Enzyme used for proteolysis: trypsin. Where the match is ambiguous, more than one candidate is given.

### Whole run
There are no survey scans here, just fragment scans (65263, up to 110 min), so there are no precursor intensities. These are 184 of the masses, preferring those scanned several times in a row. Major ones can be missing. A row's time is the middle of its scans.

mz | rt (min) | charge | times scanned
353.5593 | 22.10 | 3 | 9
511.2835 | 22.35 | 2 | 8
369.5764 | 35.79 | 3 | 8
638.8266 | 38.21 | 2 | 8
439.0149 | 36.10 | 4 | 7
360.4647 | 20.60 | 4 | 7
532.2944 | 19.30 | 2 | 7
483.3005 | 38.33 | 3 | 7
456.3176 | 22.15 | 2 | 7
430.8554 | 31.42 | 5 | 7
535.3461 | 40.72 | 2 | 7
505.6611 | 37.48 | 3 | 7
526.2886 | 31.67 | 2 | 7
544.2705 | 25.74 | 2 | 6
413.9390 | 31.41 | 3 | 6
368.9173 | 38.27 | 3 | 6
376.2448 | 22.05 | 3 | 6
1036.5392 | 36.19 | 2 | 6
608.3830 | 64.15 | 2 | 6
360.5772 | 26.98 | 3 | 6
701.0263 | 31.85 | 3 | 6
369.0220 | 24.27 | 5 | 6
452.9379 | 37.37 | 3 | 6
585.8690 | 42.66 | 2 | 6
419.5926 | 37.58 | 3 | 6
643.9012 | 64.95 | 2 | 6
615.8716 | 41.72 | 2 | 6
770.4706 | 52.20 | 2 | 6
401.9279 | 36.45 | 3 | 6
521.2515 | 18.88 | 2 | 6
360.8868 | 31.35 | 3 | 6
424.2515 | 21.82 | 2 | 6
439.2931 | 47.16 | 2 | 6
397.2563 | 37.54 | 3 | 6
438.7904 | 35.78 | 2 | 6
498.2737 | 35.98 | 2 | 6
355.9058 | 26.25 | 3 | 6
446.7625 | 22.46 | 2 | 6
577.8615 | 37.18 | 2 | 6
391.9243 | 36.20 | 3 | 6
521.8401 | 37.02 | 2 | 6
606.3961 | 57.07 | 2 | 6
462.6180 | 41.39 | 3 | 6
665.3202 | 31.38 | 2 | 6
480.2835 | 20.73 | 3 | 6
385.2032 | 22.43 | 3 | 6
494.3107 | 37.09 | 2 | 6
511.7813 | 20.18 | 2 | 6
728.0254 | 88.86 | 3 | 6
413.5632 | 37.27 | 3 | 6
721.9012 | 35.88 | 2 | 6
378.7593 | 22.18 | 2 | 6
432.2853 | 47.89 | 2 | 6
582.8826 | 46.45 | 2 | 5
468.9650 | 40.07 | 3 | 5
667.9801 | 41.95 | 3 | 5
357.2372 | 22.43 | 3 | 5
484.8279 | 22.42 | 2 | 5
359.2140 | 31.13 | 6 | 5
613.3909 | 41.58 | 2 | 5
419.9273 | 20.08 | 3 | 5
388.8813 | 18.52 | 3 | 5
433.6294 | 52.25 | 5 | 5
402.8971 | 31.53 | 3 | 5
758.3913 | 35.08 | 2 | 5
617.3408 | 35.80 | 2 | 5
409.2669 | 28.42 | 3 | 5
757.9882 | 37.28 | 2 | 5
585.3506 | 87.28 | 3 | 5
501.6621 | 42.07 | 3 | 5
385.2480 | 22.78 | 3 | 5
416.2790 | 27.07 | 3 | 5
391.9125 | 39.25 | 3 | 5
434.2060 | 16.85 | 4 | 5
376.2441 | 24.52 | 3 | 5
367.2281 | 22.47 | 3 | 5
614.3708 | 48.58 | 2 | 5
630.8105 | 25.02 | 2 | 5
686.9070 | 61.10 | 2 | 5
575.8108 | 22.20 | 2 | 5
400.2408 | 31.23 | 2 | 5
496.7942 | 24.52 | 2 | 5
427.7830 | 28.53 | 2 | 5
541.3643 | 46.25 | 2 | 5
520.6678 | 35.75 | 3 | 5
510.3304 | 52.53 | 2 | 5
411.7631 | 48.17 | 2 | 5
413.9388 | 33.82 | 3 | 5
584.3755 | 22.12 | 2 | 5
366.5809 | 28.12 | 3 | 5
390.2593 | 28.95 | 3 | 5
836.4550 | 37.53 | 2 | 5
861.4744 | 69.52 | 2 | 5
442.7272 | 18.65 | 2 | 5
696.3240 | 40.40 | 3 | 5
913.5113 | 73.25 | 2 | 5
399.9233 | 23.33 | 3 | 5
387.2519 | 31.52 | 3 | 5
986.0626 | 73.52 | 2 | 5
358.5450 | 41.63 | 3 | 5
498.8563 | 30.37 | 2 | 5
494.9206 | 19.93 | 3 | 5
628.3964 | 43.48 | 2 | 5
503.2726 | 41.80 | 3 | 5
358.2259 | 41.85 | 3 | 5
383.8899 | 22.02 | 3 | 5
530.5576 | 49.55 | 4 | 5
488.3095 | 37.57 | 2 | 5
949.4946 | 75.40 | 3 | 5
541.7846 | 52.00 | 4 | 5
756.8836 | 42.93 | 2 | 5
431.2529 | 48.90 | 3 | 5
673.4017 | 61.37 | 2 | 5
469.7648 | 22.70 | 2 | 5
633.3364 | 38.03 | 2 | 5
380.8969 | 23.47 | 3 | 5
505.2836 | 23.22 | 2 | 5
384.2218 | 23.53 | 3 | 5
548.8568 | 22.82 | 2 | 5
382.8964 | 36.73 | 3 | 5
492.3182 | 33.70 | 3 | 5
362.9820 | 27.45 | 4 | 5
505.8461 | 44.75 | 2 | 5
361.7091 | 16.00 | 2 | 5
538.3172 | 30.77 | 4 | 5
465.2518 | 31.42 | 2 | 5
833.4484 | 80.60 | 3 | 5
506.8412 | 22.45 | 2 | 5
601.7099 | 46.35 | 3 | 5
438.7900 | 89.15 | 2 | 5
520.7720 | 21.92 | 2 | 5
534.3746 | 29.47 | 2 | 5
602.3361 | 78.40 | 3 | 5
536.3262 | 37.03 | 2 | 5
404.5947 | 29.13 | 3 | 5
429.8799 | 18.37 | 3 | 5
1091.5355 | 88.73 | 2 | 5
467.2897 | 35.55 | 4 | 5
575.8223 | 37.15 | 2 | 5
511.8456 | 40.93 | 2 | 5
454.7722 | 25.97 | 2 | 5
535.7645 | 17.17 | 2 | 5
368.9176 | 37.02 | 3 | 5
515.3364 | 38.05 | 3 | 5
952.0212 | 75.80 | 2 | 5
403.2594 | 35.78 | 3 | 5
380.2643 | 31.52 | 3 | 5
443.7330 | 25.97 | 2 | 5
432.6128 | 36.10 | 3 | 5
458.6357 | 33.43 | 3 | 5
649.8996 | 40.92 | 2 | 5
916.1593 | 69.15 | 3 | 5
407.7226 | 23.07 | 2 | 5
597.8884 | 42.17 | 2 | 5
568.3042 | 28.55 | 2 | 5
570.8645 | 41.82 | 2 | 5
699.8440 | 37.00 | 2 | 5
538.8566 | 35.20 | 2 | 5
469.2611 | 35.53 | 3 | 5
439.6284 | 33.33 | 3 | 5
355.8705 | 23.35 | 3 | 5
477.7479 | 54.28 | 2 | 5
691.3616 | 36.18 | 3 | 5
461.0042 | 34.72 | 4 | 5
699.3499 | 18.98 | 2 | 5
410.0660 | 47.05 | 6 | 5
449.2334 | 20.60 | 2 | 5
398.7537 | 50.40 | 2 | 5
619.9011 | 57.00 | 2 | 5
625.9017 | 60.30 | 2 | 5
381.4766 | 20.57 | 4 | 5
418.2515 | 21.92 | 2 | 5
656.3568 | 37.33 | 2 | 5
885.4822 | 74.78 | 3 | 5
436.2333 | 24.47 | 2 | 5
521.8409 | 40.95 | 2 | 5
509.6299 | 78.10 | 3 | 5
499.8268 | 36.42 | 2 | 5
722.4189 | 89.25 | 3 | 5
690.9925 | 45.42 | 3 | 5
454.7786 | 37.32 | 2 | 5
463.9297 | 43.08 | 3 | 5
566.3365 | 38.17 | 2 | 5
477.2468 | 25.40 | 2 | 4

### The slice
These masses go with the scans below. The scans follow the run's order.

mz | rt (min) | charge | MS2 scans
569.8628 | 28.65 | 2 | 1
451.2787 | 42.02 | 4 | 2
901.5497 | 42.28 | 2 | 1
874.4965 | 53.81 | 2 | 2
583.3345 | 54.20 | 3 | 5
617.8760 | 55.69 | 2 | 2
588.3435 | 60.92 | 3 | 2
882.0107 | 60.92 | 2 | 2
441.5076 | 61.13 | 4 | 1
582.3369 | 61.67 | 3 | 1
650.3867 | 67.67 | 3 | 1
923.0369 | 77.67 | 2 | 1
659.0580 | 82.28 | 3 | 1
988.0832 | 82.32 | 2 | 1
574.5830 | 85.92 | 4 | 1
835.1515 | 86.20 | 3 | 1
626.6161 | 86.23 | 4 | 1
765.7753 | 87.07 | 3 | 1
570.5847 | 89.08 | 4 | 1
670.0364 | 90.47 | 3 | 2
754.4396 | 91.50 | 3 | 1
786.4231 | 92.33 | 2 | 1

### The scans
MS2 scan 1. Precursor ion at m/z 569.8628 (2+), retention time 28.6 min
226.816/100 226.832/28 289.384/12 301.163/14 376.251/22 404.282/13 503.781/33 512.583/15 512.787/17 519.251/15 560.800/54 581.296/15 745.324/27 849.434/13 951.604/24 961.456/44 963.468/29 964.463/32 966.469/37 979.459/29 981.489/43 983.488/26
Ranking: no confident match

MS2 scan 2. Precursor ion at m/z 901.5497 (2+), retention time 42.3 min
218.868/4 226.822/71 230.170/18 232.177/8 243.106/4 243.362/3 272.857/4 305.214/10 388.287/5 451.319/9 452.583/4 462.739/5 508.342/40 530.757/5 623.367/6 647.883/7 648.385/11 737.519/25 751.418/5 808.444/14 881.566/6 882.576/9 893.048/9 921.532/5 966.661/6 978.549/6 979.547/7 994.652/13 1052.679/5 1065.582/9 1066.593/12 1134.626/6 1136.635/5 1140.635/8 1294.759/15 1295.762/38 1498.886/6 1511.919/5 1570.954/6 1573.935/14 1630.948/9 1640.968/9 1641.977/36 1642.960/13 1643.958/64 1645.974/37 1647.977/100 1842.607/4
Ranking: {"[TMTpro]-K[TMTpro]SGIGGADGK[TMTpro]": "99%"}
Peaks accounted for: 305.214 tag ion; 451.319 y1; 508.342 y2; 623.367 y3; 647.883 b8^2+; 648.385 b8^2+ iso1; 737.519 b1; 751.418 y5; 808.444 y6; 881.566 b3; 921.532 y7; 966.661 a4; 978.549 y8; 979.547 y8 iso1; 994.652 b4; 1065.582 y9; 1294.759 b8

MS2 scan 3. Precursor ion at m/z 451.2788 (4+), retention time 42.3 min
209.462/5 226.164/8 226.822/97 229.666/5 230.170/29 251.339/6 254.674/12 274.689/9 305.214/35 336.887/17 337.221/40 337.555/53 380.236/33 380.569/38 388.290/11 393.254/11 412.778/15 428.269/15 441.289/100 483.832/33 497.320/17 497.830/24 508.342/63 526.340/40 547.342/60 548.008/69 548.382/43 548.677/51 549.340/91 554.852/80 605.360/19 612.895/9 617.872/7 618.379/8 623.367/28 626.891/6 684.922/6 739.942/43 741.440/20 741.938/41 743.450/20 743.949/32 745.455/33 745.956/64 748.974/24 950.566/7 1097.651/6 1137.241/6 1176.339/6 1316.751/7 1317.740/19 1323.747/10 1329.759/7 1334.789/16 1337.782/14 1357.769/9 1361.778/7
Ranking: {"[TMTpro]-K[TMTpro]SGIGGADGK[TMTpro]": "99%"}
Peaks accounted for: 226.164 y1^2+; 254.674 y2^2+; 305.214 tag ion; 412.778 b2^2+; 441.289 b3^2+; 497.830 b4^2+; 508.342 y2; 526.340 b5^2+; 554.852 b6^2+; 605.360 y3-H2O; 623.367 y3

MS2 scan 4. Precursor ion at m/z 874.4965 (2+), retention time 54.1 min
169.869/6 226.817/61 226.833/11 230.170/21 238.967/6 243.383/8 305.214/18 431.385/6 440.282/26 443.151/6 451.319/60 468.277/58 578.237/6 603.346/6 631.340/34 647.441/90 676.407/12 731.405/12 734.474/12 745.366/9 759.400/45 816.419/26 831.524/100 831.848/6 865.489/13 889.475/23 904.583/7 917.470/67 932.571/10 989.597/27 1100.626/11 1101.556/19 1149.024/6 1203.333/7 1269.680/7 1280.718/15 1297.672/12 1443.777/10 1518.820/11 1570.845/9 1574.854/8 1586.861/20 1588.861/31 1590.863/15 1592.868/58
Ranking: {"[TMTpro]-YYQGTPSPVK[TMTpro]": "99%"}
Peaks accounted for: 305.214 tag ion; 440.282 a1; 451.319 y1; 468.277 b1; 603.346 a2; 631.340 b2; 647.441 y3; 731.405 a3; 734.474 y4; 759.400 b3; 816.419 b4; 831.524 y5; 865.489 prec-H2O^2+; 889.475 a5; 917.470 b5; 932.571 y6; 989.597 y7; 1100.626 y8-NH3; 1101.556 b7; 1269.680 a9; 1280.718 y9; 1297.672 b9

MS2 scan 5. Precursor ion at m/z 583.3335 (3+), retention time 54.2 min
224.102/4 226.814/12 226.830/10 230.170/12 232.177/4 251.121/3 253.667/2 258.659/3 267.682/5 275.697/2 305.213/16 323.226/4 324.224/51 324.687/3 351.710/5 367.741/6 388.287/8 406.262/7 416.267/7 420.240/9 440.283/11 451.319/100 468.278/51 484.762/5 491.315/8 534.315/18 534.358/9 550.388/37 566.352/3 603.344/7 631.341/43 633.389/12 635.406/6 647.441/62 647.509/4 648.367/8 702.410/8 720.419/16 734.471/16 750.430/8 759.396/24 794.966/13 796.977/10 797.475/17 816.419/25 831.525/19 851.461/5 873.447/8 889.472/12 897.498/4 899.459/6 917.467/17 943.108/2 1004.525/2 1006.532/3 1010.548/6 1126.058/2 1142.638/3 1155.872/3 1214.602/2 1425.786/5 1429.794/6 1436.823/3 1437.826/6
Same neutral mass as scan 4, at another charge and at about the same time. The peaks in common include that scan's b2, b3, b4, b5, y1, y3, y4 and y5.
Ranking: {"[TMTpro]-YYQGTPSPVK[TMTpro]": "99%"}
Peaks accounted for: 275.697 y2^2+; 305.213 tag ion; 324.224 y3^2+; 367.741 y4^2+; 416.267 y5^2+; 440.283 a1; 451.319 y1; 468.278 b1; 550.388 y2; 603.344 a2; 631.341 b2; 647.441 y3; 734.471 y4; 759.396 b3; 816.419 b4; 831.525 y5; 889.472 a5; 899.459 b5-H2O; 917.467 b5

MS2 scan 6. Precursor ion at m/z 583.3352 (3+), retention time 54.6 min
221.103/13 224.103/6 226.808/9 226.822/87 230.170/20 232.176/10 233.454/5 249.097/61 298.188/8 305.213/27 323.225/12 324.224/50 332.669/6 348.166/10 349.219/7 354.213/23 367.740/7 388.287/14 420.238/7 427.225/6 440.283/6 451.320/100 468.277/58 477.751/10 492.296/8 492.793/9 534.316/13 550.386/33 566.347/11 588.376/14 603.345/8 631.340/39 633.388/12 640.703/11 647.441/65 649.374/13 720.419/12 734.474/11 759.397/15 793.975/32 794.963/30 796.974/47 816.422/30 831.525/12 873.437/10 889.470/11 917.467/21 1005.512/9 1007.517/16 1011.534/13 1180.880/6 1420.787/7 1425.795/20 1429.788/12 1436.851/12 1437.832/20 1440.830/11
Same precursor as scan 5 and at about the same time. Shared peaks include scan 5's b5, y1, y2, y3, y3^2+, y4, y4^2+ and y5.
Ranking: {"[TMTpro]-YYQGTPSPVK[TMTpro]": "99%"}
Peaks accounted for: 305.213 tag ion; 324.224 y3^2+; 367.740 y4^2+; 440.283 a1; 451.320 y1; 468.277 b1; 550.386 y2; 603.345 a2; 631.340 b2; 647.441 y3; 734.474 y4; 759.397 b3; 816.422 b4; 831.525 y5; 889.470 a5; 917.467 b5

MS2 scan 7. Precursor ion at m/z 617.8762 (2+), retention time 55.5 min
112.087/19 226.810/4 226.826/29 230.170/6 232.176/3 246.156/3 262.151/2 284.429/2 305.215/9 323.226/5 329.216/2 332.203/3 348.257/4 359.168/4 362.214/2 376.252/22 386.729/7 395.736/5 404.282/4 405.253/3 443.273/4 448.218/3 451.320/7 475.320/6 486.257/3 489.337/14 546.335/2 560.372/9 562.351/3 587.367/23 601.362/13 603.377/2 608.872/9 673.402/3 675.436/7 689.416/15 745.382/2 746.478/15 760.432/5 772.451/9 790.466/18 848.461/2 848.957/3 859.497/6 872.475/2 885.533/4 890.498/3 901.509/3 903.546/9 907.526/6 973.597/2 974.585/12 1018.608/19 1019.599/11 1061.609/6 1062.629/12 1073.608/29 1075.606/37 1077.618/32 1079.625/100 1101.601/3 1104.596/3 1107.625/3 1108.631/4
Ranking: {"[TMTpro]-AVSLAINSR": "90%"}
Peaks accounted for: 112.087 immonium R-NH3; 262.151 y2; 305.215 tag ion; 348.257 a1; 359.168 y3-NH3; 376.252 b1; 475.320 b2; 562.351 b3; 608.872 prec-H2O^2+; 673.402 y6; 675.436 b4; 746.478 b5; 760.432 y7; 859.497 y8; 973.597 b7

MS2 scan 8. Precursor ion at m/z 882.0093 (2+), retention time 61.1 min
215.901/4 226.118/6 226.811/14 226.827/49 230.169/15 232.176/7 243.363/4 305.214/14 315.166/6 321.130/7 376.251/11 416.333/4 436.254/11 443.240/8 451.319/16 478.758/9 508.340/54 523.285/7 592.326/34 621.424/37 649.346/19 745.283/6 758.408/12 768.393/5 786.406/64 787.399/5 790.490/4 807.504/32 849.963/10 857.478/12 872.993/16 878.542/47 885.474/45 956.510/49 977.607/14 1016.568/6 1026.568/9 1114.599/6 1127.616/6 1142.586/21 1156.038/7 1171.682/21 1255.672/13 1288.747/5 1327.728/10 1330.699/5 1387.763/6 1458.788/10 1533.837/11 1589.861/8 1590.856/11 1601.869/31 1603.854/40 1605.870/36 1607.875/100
Ranking: {"[TMTpro]-ATDGHVAWLGK[TMTpro]": "99%"}
Peaks accounted for: 305.214 tag ion; 376.251 b1; 443.240 b6^2+; 451.319 y1; 478.758 b7^2+; 508.340 y2; 592.326 b3; 621.424 y3; 649.346 b4; 758.408 a5; 768.393 b5-H2O; 786.406 b5; 807.504 y4; 857.478 a6; 872.993 prec-H2O^2+; 878.542 y5; 885.474 b6; 956.510 b7; 977.607 y6; 1114.599 a8; 1142.586 b8; 1171.682 y8; 1255.672 b9; 1387.763 y10

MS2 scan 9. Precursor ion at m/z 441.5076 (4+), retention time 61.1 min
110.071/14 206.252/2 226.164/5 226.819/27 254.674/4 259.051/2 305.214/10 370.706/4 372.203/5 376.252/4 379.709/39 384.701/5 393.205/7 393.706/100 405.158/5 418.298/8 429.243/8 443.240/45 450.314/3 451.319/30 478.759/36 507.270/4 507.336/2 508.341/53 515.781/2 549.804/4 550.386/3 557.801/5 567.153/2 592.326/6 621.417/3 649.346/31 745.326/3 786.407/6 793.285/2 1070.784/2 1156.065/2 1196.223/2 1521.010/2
The same neutral mass as scan 8, at another charge and at about the same time. Shared peaks include that scan's b1, b3, b4, b5, b6^2+, b7^2+, y1 and y2.
Ranking: {"[TMTpro]-ATDGHVAWLGK[TMTpro]": "99%"}
Peaks accounted for: 110.071 immonium H; 226.164 y1^2+; 254.674 y2^2+; 305.214 tag ion; 376.252 b1; 384.701 b5-H2O^2+; 393.706 b5^2+; 443.240 b6^2+; 451.319 y1; 478.759 b7^2+; 508.341 y2; 592.326 b3; 649.346 b4; 786.407 b5

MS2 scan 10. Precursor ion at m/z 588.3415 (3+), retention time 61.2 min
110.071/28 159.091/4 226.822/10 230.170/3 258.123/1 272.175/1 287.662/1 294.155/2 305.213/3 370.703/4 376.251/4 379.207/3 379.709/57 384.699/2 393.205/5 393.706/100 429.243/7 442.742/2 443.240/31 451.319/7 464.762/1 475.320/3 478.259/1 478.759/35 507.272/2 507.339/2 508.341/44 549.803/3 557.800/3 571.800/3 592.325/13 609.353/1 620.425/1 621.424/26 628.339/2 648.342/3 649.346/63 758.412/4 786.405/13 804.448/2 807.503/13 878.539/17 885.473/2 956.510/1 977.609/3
The same neutral mass as scan 9, at another charge and at about the same time. The peaks in common include that scan's b3, b4, b5, b5^2+, b6^2+, b7^2+, y1 and y2.
Ranking: {"[TMTpro]-ATDGHVAWLGK[TMTpro]": "99%"}
Peaks accounted for: 110.071 immonium H; 159.091 immonium W; 258.123 internal AW; 294.155 internal GHV; 305.213 tag ion; 376.251 b1; 384.699 b5-H2O^2+; 393.706 b5^2+; 443.240 b6^2+; 451.319 y1; 478.759 b7^2+; 508.341 y2; 571.800 b8^2+; 592.325 b3; 621.424 y3; 628.339 b9^2+; 649.346 b4; 758.412 a5; 786.405 b5; 807.503 y4; 878.539 y5; 885.473 b6; 956.510 b7; 977.609 y6

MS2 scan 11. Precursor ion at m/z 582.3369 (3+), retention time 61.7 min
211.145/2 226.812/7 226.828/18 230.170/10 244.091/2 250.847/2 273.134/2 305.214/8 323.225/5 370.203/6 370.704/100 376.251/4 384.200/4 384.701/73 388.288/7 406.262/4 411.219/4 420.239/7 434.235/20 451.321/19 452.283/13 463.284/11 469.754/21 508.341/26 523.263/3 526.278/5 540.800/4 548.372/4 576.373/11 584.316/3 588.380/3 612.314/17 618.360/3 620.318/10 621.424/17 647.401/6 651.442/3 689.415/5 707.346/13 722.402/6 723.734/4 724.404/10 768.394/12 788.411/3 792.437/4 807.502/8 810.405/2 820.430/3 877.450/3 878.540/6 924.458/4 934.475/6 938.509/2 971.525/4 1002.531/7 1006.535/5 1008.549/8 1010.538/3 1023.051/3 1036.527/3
Ranking: {"[TMTpro]-ATD[Dehydrated]GHVAWLGK[TMTpro]": "45%", "[TMTpro]-AT[Dehydrated]DGHVAWLGK[TMTpro]": "45%"}
Same sequence; the site is what is uncertain.
Peaks accounted for (top candidate): 305.214 tag ion; 376.251 b1; 384.701 b5^2+; 434.235 b6^2+; 451.321 y1; 469.754 b7^2+; 508.341 y2; 621.424 y3; 768.394 b5; 807.502 y4; 878.540 y5

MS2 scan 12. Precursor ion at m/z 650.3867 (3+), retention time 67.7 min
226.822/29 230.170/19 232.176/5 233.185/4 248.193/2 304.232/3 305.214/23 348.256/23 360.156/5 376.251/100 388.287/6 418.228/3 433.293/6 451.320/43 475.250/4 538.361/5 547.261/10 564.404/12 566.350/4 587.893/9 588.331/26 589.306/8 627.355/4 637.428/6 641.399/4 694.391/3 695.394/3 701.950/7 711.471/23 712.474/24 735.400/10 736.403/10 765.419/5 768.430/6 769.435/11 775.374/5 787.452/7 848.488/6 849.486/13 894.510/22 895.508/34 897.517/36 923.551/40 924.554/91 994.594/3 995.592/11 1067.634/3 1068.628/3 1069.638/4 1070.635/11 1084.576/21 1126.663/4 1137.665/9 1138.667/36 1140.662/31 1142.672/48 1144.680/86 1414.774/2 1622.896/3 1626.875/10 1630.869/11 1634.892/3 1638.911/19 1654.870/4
Ranking: {"[TMTpro]-AGK[TMTpro]PLVVEAWDR": "99%"}
Peaks accounted for: 305.214 tag ion; 348.256 a1; 376.251 b1; 433.293 b3^2+; 538.361 b5^2+; 547.261 y4; 587.893 b6^2+; 637.428 b7^2+; 701.950 b8^2+; 775.374 y6; 787.452 y11^2+; 1084.576 y9

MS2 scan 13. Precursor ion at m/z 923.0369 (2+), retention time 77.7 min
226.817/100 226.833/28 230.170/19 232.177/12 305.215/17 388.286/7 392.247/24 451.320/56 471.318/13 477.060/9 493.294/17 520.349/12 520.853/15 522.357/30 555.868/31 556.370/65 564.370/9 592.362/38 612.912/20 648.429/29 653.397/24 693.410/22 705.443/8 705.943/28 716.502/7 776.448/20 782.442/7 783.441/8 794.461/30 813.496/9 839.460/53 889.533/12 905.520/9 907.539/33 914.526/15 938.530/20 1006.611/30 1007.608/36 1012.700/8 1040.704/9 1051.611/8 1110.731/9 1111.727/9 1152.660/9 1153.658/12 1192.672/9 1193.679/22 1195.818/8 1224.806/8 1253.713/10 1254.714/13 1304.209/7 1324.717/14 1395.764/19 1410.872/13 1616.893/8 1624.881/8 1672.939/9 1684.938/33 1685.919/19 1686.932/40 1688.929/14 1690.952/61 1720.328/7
Ranking: {"[TMTpro]-STVTTLVGEMAK[TMTpro]": "99%"}
Peaks accounted for: 305.215 tag ion; 392.247 b1; 451.320 y1; 493.294 b2; 522.357 y2; 564.370 a3; 592.362 b3; 653.397 y3; 693.410 b4; 776.448 b5-H2O; 782.442 y4; 794.461 b5; 839.460 y5; 889.533 b6-H2O; 907.539 b6; 914.526 prec-NH3^2+; 938.530 y6; 1006.611 b7; 1007.608 b7 iso1; 1051.611 y7; 1152.660 y8; 1153.658 y8 iso1; 1192.672 b9; 1253.713 y9; 1254.714 y9 iso1

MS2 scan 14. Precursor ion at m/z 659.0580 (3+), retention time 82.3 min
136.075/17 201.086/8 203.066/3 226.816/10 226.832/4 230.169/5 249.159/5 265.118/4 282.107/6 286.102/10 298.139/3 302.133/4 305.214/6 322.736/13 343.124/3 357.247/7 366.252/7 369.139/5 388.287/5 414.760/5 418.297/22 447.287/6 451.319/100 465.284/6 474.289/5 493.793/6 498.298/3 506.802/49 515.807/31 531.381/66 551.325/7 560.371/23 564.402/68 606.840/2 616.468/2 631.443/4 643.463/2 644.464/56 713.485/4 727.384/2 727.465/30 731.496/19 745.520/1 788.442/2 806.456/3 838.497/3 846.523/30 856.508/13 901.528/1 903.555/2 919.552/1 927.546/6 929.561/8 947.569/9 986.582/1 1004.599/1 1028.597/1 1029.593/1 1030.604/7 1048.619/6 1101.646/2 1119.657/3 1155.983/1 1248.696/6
Ranking: {"[TMTpro]-LIISDTTAEYLK[TMTpro]": "99%"}
Peaks accounted for: 136.075 immonium Y; 201.086 internal AE; 203.066 internal SD; 302.133 internal TAE; 305.214 tag ion; 418.297 b1; 451.319 y1; 531.381 b2; 564.402 y2; 616.468 a3; 644.464 b3; 713.485 b4-H2O; 727.465 y3; 731.496 b4; 838.497 y4-H2O; 846.523 b5; 856.508 y4; 927.546 y5; 929.561 b6-H2O; 947.569 b6; 1028.597 y6; 1029.593 y6 iso1; 1030.604 b7-H2O; 1048.619 b7; 1101.646 b8-H2O; 1119.657 b8; 1248.696 b9

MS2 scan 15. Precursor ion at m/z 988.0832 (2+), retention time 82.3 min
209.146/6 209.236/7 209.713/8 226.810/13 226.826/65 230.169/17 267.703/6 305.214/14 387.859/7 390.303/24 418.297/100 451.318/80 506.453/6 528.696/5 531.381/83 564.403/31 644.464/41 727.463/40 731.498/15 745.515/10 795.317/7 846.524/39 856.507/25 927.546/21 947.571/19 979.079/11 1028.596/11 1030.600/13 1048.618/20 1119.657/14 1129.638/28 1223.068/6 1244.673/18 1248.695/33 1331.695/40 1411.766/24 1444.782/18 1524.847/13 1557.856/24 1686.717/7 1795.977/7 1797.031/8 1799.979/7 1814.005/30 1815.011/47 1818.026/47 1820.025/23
The same neutral mass as scan 14, at another charge and at about the same time. Shared peaks include scan 14's b8, b9, y1, y2, y3, y4, y5 and y6.
Ranking: {"[TMTpro]-LIISDTTAEYLK[TMTpro]": "99%"}
Peaks accounted for: 305.214 tag ion; 390.303 a1; 418.297 b1; 451.318 y1; 531.381 b2; 564.403 y2; 644.464 b3; 727.463 y3; 731.498 b4; 846.524 b5; 856.507 y4; 927.546 y5; 947.571 b6; 979.079 prec-H2O^2+; 1028.596 y6; 1030.600 b7-H2O; 1048.618 b7; 1119.657 b8; 1129.638 y7; 1244.673 y8; 1248.695 b9; 1331.695 y9; 1411.766 b10; 1444.782 y10; 1524.847 b11; 1557.856 y11

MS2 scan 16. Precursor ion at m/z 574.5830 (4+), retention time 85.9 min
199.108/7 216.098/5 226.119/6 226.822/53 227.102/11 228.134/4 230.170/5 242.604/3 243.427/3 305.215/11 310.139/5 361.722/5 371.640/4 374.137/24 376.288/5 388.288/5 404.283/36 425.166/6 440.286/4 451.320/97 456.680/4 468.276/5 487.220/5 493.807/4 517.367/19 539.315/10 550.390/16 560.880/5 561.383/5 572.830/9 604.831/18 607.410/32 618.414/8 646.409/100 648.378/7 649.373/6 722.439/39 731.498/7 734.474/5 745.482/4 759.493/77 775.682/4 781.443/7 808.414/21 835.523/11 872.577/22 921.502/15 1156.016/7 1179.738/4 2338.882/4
Ranking: {"[TMTpro]-VLELINTPEM[Oxidation]LN[Deamidated]GVK[TMTpro]": "90%", "[TMTpro]-VLELINTP[Oxidation]EMLN[Deamidated]GVK[TMTpro]": "10%"}
Same sequence; the site is what is uncertain.
Peaks accounted for (top candidate): 199.108 internal TP; 216.098 internal NT; 227.102 internal PE; 228.134 internal IN; 305.215 tag ion; 361.722 y4^2+; 374.137 internal PEM[Oxidation]; 376.288 a1; 404.283 b1; 451.320 y1; 487.220 internal PEM[Oxidation]L; 517.367 b2; 550.390 y2; 572.830 y8-CH4SO^2+; 604.831 y8^2+; 607.410 y3; 618.414 a3; 646.409 b3; 722.439 y4; 731.498 a4; 759.493 b4; 835.523 y5; 872.577 b5

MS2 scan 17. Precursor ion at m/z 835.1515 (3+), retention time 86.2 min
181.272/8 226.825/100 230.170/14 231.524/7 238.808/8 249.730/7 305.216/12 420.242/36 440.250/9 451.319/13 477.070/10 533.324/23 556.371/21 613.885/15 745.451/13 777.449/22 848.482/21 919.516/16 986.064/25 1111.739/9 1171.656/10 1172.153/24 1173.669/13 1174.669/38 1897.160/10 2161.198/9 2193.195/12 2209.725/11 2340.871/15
Ranking: {"[TMTpro]-DLPFAAQMVDDLK[TMTpro]K[TMTpro]": "99%"}
Peaks accounted for: 305.216 tag ion; 420.242 b1; 451.319 y1; 533.324 b2; 556.371 y4^2+; 613.885 y5^2+; 777.449 b4; 848.482 b5; 919.516 b6; 986.064 y12^2+; 1111.739 y4

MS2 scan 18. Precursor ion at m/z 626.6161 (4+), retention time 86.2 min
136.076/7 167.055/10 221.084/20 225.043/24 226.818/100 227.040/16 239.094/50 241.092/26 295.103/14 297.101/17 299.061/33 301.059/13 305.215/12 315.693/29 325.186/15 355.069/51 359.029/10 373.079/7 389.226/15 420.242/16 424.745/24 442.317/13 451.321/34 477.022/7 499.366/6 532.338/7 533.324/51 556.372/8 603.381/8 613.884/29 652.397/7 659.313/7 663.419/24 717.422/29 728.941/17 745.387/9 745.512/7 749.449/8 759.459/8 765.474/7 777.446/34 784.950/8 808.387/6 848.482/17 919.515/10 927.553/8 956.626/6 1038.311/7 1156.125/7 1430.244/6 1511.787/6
The same neutral mass as scan 17, at another charge and at about the same time. Shared peaks include scan 17's b1, b2, b4, b5, b6, y1, y4^2+ and y5^2+.
Ranking: {"[TMTpro]-DLPFAAQMVDDLK[TMTpro]K[TMTpro]": "99%"}
Peaks accounted for: 305.215 tag ion; 420.242 b1; 442.317 y2^2+; 451.321 y1; 533.324 b2; 556.372 y4^2+; 613.884 y5^2+; 663.419 y6^2+; 728.941 y7^2+; 749.449 a4; 777.446 b4; 848.482 b5; 919.515 b6

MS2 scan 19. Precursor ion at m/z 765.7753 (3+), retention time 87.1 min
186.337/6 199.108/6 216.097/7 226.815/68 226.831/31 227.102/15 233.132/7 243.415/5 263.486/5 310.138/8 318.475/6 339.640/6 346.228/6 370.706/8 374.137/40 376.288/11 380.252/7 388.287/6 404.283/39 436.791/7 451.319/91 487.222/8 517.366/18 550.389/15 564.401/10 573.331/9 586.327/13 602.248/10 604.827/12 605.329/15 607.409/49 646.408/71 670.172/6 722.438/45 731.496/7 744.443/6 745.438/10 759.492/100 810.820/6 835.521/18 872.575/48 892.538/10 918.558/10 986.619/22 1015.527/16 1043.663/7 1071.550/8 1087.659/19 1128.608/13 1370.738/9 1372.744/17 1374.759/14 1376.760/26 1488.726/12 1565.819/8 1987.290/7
Same neutral mass as scan 16, in a different charge state. The peaks in common include that scan's b4, b5, y1, y2, y3, y4, y5 and y8^2+.
Ranking: {"[TMTpro]-VLELINTPEM[Oxidation]LN[Deamidated]GVK[TMTpro]": "90%", "[TMTpro]-VLELINTP[Oxidation]EMLN[Deamidated]GVK[TMTpro]": "10%"}
Same sequence; the site is what is uncertain.
Peaks accounted for (top candidate): 199.108 internal TP; 216.097 internal NT; 227.102 internal PE; 374.137 internal PEM[Oxidation]; 376.288 a1; 404.283 b1; 451.319 y1; 487.222 internal PEM[Oxidation]L; 517.366 b2; 550.389 y2; 602.248 internal PEM[Oxidation]LN[Deamidated]; 604.827 y8^2+; 605.329 y8^2+ iso1; 607.409 y3; 646.408 b3; 722.438 y4; 731.496 a4; 744.443 prec-CH4SO^3+; 759.492 b4; 835.521 y5; 872.575 b5; 918.558 y6-CH4SO; 986.619 b6; 1087.659 b7

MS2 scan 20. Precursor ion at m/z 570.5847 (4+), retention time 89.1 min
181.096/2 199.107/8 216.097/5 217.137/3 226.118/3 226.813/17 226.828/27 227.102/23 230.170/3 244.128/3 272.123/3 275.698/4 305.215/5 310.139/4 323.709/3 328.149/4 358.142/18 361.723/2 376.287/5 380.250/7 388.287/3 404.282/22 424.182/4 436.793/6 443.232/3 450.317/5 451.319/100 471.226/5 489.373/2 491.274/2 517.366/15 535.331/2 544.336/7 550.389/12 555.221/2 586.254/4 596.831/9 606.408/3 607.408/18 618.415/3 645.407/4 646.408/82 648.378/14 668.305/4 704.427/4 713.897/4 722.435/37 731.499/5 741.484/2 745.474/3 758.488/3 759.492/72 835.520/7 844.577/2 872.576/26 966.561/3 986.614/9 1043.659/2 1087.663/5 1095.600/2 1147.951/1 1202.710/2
Against scan 16, the neutral mass is about 15.99 Da lighter. Recurring here: that scan's b4, b5, y1, y2, y3, y4, y4^2+ and y5. Moved by the same mass, divided by the ion's charge: scan 16's y8^2+ to 596.831.
Ranking: {"[TMTpro]-VLELINTPEMLN[Deamidated]GVK[TMTpro]": "99%"}
Peaks accounted for: 181.096 internal TP-H2O; 199.107 internal TP; 216.097 internal NT; 227.102 internal PE; 272.123 internal N[Deamidated]GV; 275.698 y2^2+; 305.215 tag ion; 310.139 internal TPE-H2O; 328.149 internal TPE; 358.142 internal PEM; 361.723 y4^2+; 376.287 a1; 404.282 b1; 451.319 y1; 471.226 internal PEML; 489.373 a2; 517.366 b2; 550.389 y2; 586.254 internal PEMLN[Deamidated]; 596.831 y8^2+; 607.408 y3; 618.415 a3; 646.408 b3; 704.427 y4-H2O; 722.435 y4; 731.499 a4; 741.484 b4-H2O; 759.492 b4; 835.520 y5; 844.577 a5; 872.576 b5; 966.561 y6; 986.614 b6; 1087.663 b7; 1095.600 y7

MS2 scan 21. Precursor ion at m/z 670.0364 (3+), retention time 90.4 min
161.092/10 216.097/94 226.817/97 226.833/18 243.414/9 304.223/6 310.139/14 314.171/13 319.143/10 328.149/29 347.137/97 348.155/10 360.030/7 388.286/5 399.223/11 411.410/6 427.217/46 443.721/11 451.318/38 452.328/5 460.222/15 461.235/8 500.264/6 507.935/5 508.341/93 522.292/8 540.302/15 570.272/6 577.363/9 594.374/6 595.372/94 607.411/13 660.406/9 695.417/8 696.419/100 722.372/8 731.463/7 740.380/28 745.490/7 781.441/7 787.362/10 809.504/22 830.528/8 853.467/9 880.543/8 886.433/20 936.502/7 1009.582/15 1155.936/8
Ranking: {"TNMIPTEVLEAITSGK[TMTpro]": "99%"}
Peaks accounted for: 216.097 b2; 310.139 internal PTE-H2O; 314.171 internal LEA; 319.143 a3; 328.149 internal PTE; 347.137 b3; 427.217 internal PTEV; 451.318 y1; 460.222 b4; 508.341 y2; 540.302 internal PTEVL; 577.363 y3-H2O; 595.372 y3; 696.419 y4; 787.362 b7; 809.504 y5; 880.543 y6; 886.433 b8; 1009.582 y7

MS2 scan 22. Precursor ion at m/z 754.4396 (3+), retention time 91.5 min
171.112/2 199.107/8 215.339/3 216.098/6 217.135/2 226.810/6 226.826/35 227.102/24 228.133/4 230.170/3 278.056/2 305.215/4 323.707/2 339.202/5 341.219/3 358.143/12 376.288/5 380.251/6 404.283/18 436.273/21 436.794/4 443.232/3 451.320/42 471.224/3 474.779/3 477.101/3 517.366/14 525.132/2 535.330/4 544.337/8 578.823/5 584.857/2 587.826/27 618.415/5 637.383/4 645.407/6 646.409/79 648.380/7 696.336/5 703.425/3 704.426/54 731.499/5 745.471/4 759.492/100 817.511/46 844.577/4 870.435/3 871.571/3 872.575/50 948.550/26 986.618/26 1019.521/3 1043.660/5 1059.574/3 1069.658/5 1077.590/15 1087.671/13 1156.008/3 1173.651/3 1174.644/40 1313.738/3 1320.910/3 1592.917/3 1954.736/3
Compared with scan 20, the neutral mass is about 18.01 Da lighter. The peaks in common include that scan's b1, b2, b3, b4, b5, b6, b7 and y1. Shifted by that mass, divided by the ion's charge: that scan's y4 to 704.426, y5 to 817.511, y6 to 948.550, y7 to 1077.590, y8^2+ to 587.826.
Ranking: {"[TMTpro]-VLELINTPEMLN[Ammonia-loss]GVK[TMTpro]": "70%"}
Peaks accounted for: 171.112 internal TP-CO; 199.107 internal TP; 216.098 internal NT; 227.102 internal PE; 228.133 internal IN; 305.215 tag ion; 341.219 internal LIN; 358.143 internal PEM; 376.288 a1; 404.283 b1; 451.320 y1; 471.224 internal PEML; 474.779 y6^2+; 517.366 b2; 578.823 y8-H2O^2+; 587.826 y8^2+; 618.415 a3; 646.409 b3; 704.426 y4; 731.499 a4; 759.492 b4; 817.511 y5; 844.577 a5; 872.575 b5; 948.550 y6; 986.618 b6; 1059.574 y7-H2O; 1069.658 b7-H2O; 1077.590 y7; 1087.671 b7; 1174.644 y8

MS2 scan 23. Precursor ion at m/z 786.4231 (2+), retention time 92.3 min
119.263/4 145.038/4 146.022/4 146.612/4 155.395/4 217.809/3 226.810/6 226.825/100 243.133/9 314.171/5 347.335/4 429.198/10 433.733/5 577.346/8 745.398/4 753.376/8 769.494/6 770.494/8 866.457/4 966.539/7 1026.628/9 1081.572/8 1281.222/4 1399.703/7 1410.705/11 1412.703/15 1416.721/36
Ranking: {"[TMTpro]-ADDFIEALFAR": "90%"}
Peaks accounted for: 577.346 y5; 753.376 b4; 866.457 b5; 966.539 y8; 1081.572 y9

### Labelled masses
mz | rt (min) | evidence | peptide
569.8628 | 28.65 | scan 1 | unlabelled
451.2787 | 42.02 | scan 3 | [TMTpro]-K[TMTpro]SGIGGADGK[TMTpro]
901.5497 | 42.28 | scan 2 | [TMTpro]-K[TMTpro]SGIGGADGK[TMTpro]
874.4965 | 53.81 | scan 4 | [TMTpro]-YYQGTPSPVK[TMTpro]
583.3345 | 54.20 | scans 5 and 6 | [TMTpro]-YYQGTPSPVK[TMTpro]
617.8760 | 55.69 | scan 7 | [TMTpro]-AVSLAINSR
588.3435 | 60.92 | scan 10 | [TMTpro]-ATDGHVAWLGK[TMTpro]
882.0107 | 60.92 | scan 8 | [TMTpro]-ATDGHVAWLGK[TMTpro]
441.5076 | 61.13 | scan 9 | [TMTpro]-ATDGHVAWLGK[TMTpro]
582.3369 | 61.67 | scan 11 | [TMTpro]-ATD[Dehydrated]GHVAWLGK[TMTpro] (site uncertain)
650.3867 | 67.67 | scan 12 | [TMTpro]-AGK[TMTpro]PLVVEAWDR
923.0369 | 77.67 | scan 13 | [TMTpro]-STVTTLVGEMAK[TMTpro]
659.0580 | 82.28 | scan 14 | [TMTpro]-LIISDTTAEYLK[TMTpro]
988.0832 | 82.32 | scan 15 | [TMTpro]-LIISDTTAEYLK[TMTpro]
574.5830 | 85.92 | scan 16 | [TMTpro]-VLELINTPEM[Oxidation]LN[Deamidated]GVK[TMTpro] (site uncertain)
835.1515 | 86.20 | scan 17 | [TMTpro]-DLPFAAQMVDDLK[TMTpro]K[TMTpro]
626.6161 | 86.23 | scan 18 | [TMTpro]-DLPFAAQMVDDLK[TMTpro]K[TMTpro]
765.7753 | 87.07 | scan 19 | [TMTpro]-VLELINTPEM[Oxidation]LN[Deamidated]GVK[TMTpro] (site uncertain)
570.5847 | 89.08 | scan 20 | [TMTpro]-VLELINTPEMLN[Deamidated]GVK[TMTpro]
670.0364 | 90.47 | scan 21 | TNMIPTEVLEAITSGK[TMTpro]
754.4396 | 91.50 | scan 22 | [TMTpro]-VLELINTPEMLN[Ammonia-loss]GVK[TMTpro] (uncertain)
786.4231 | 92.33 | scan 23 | [TMTpro]-ADDFIEALFAR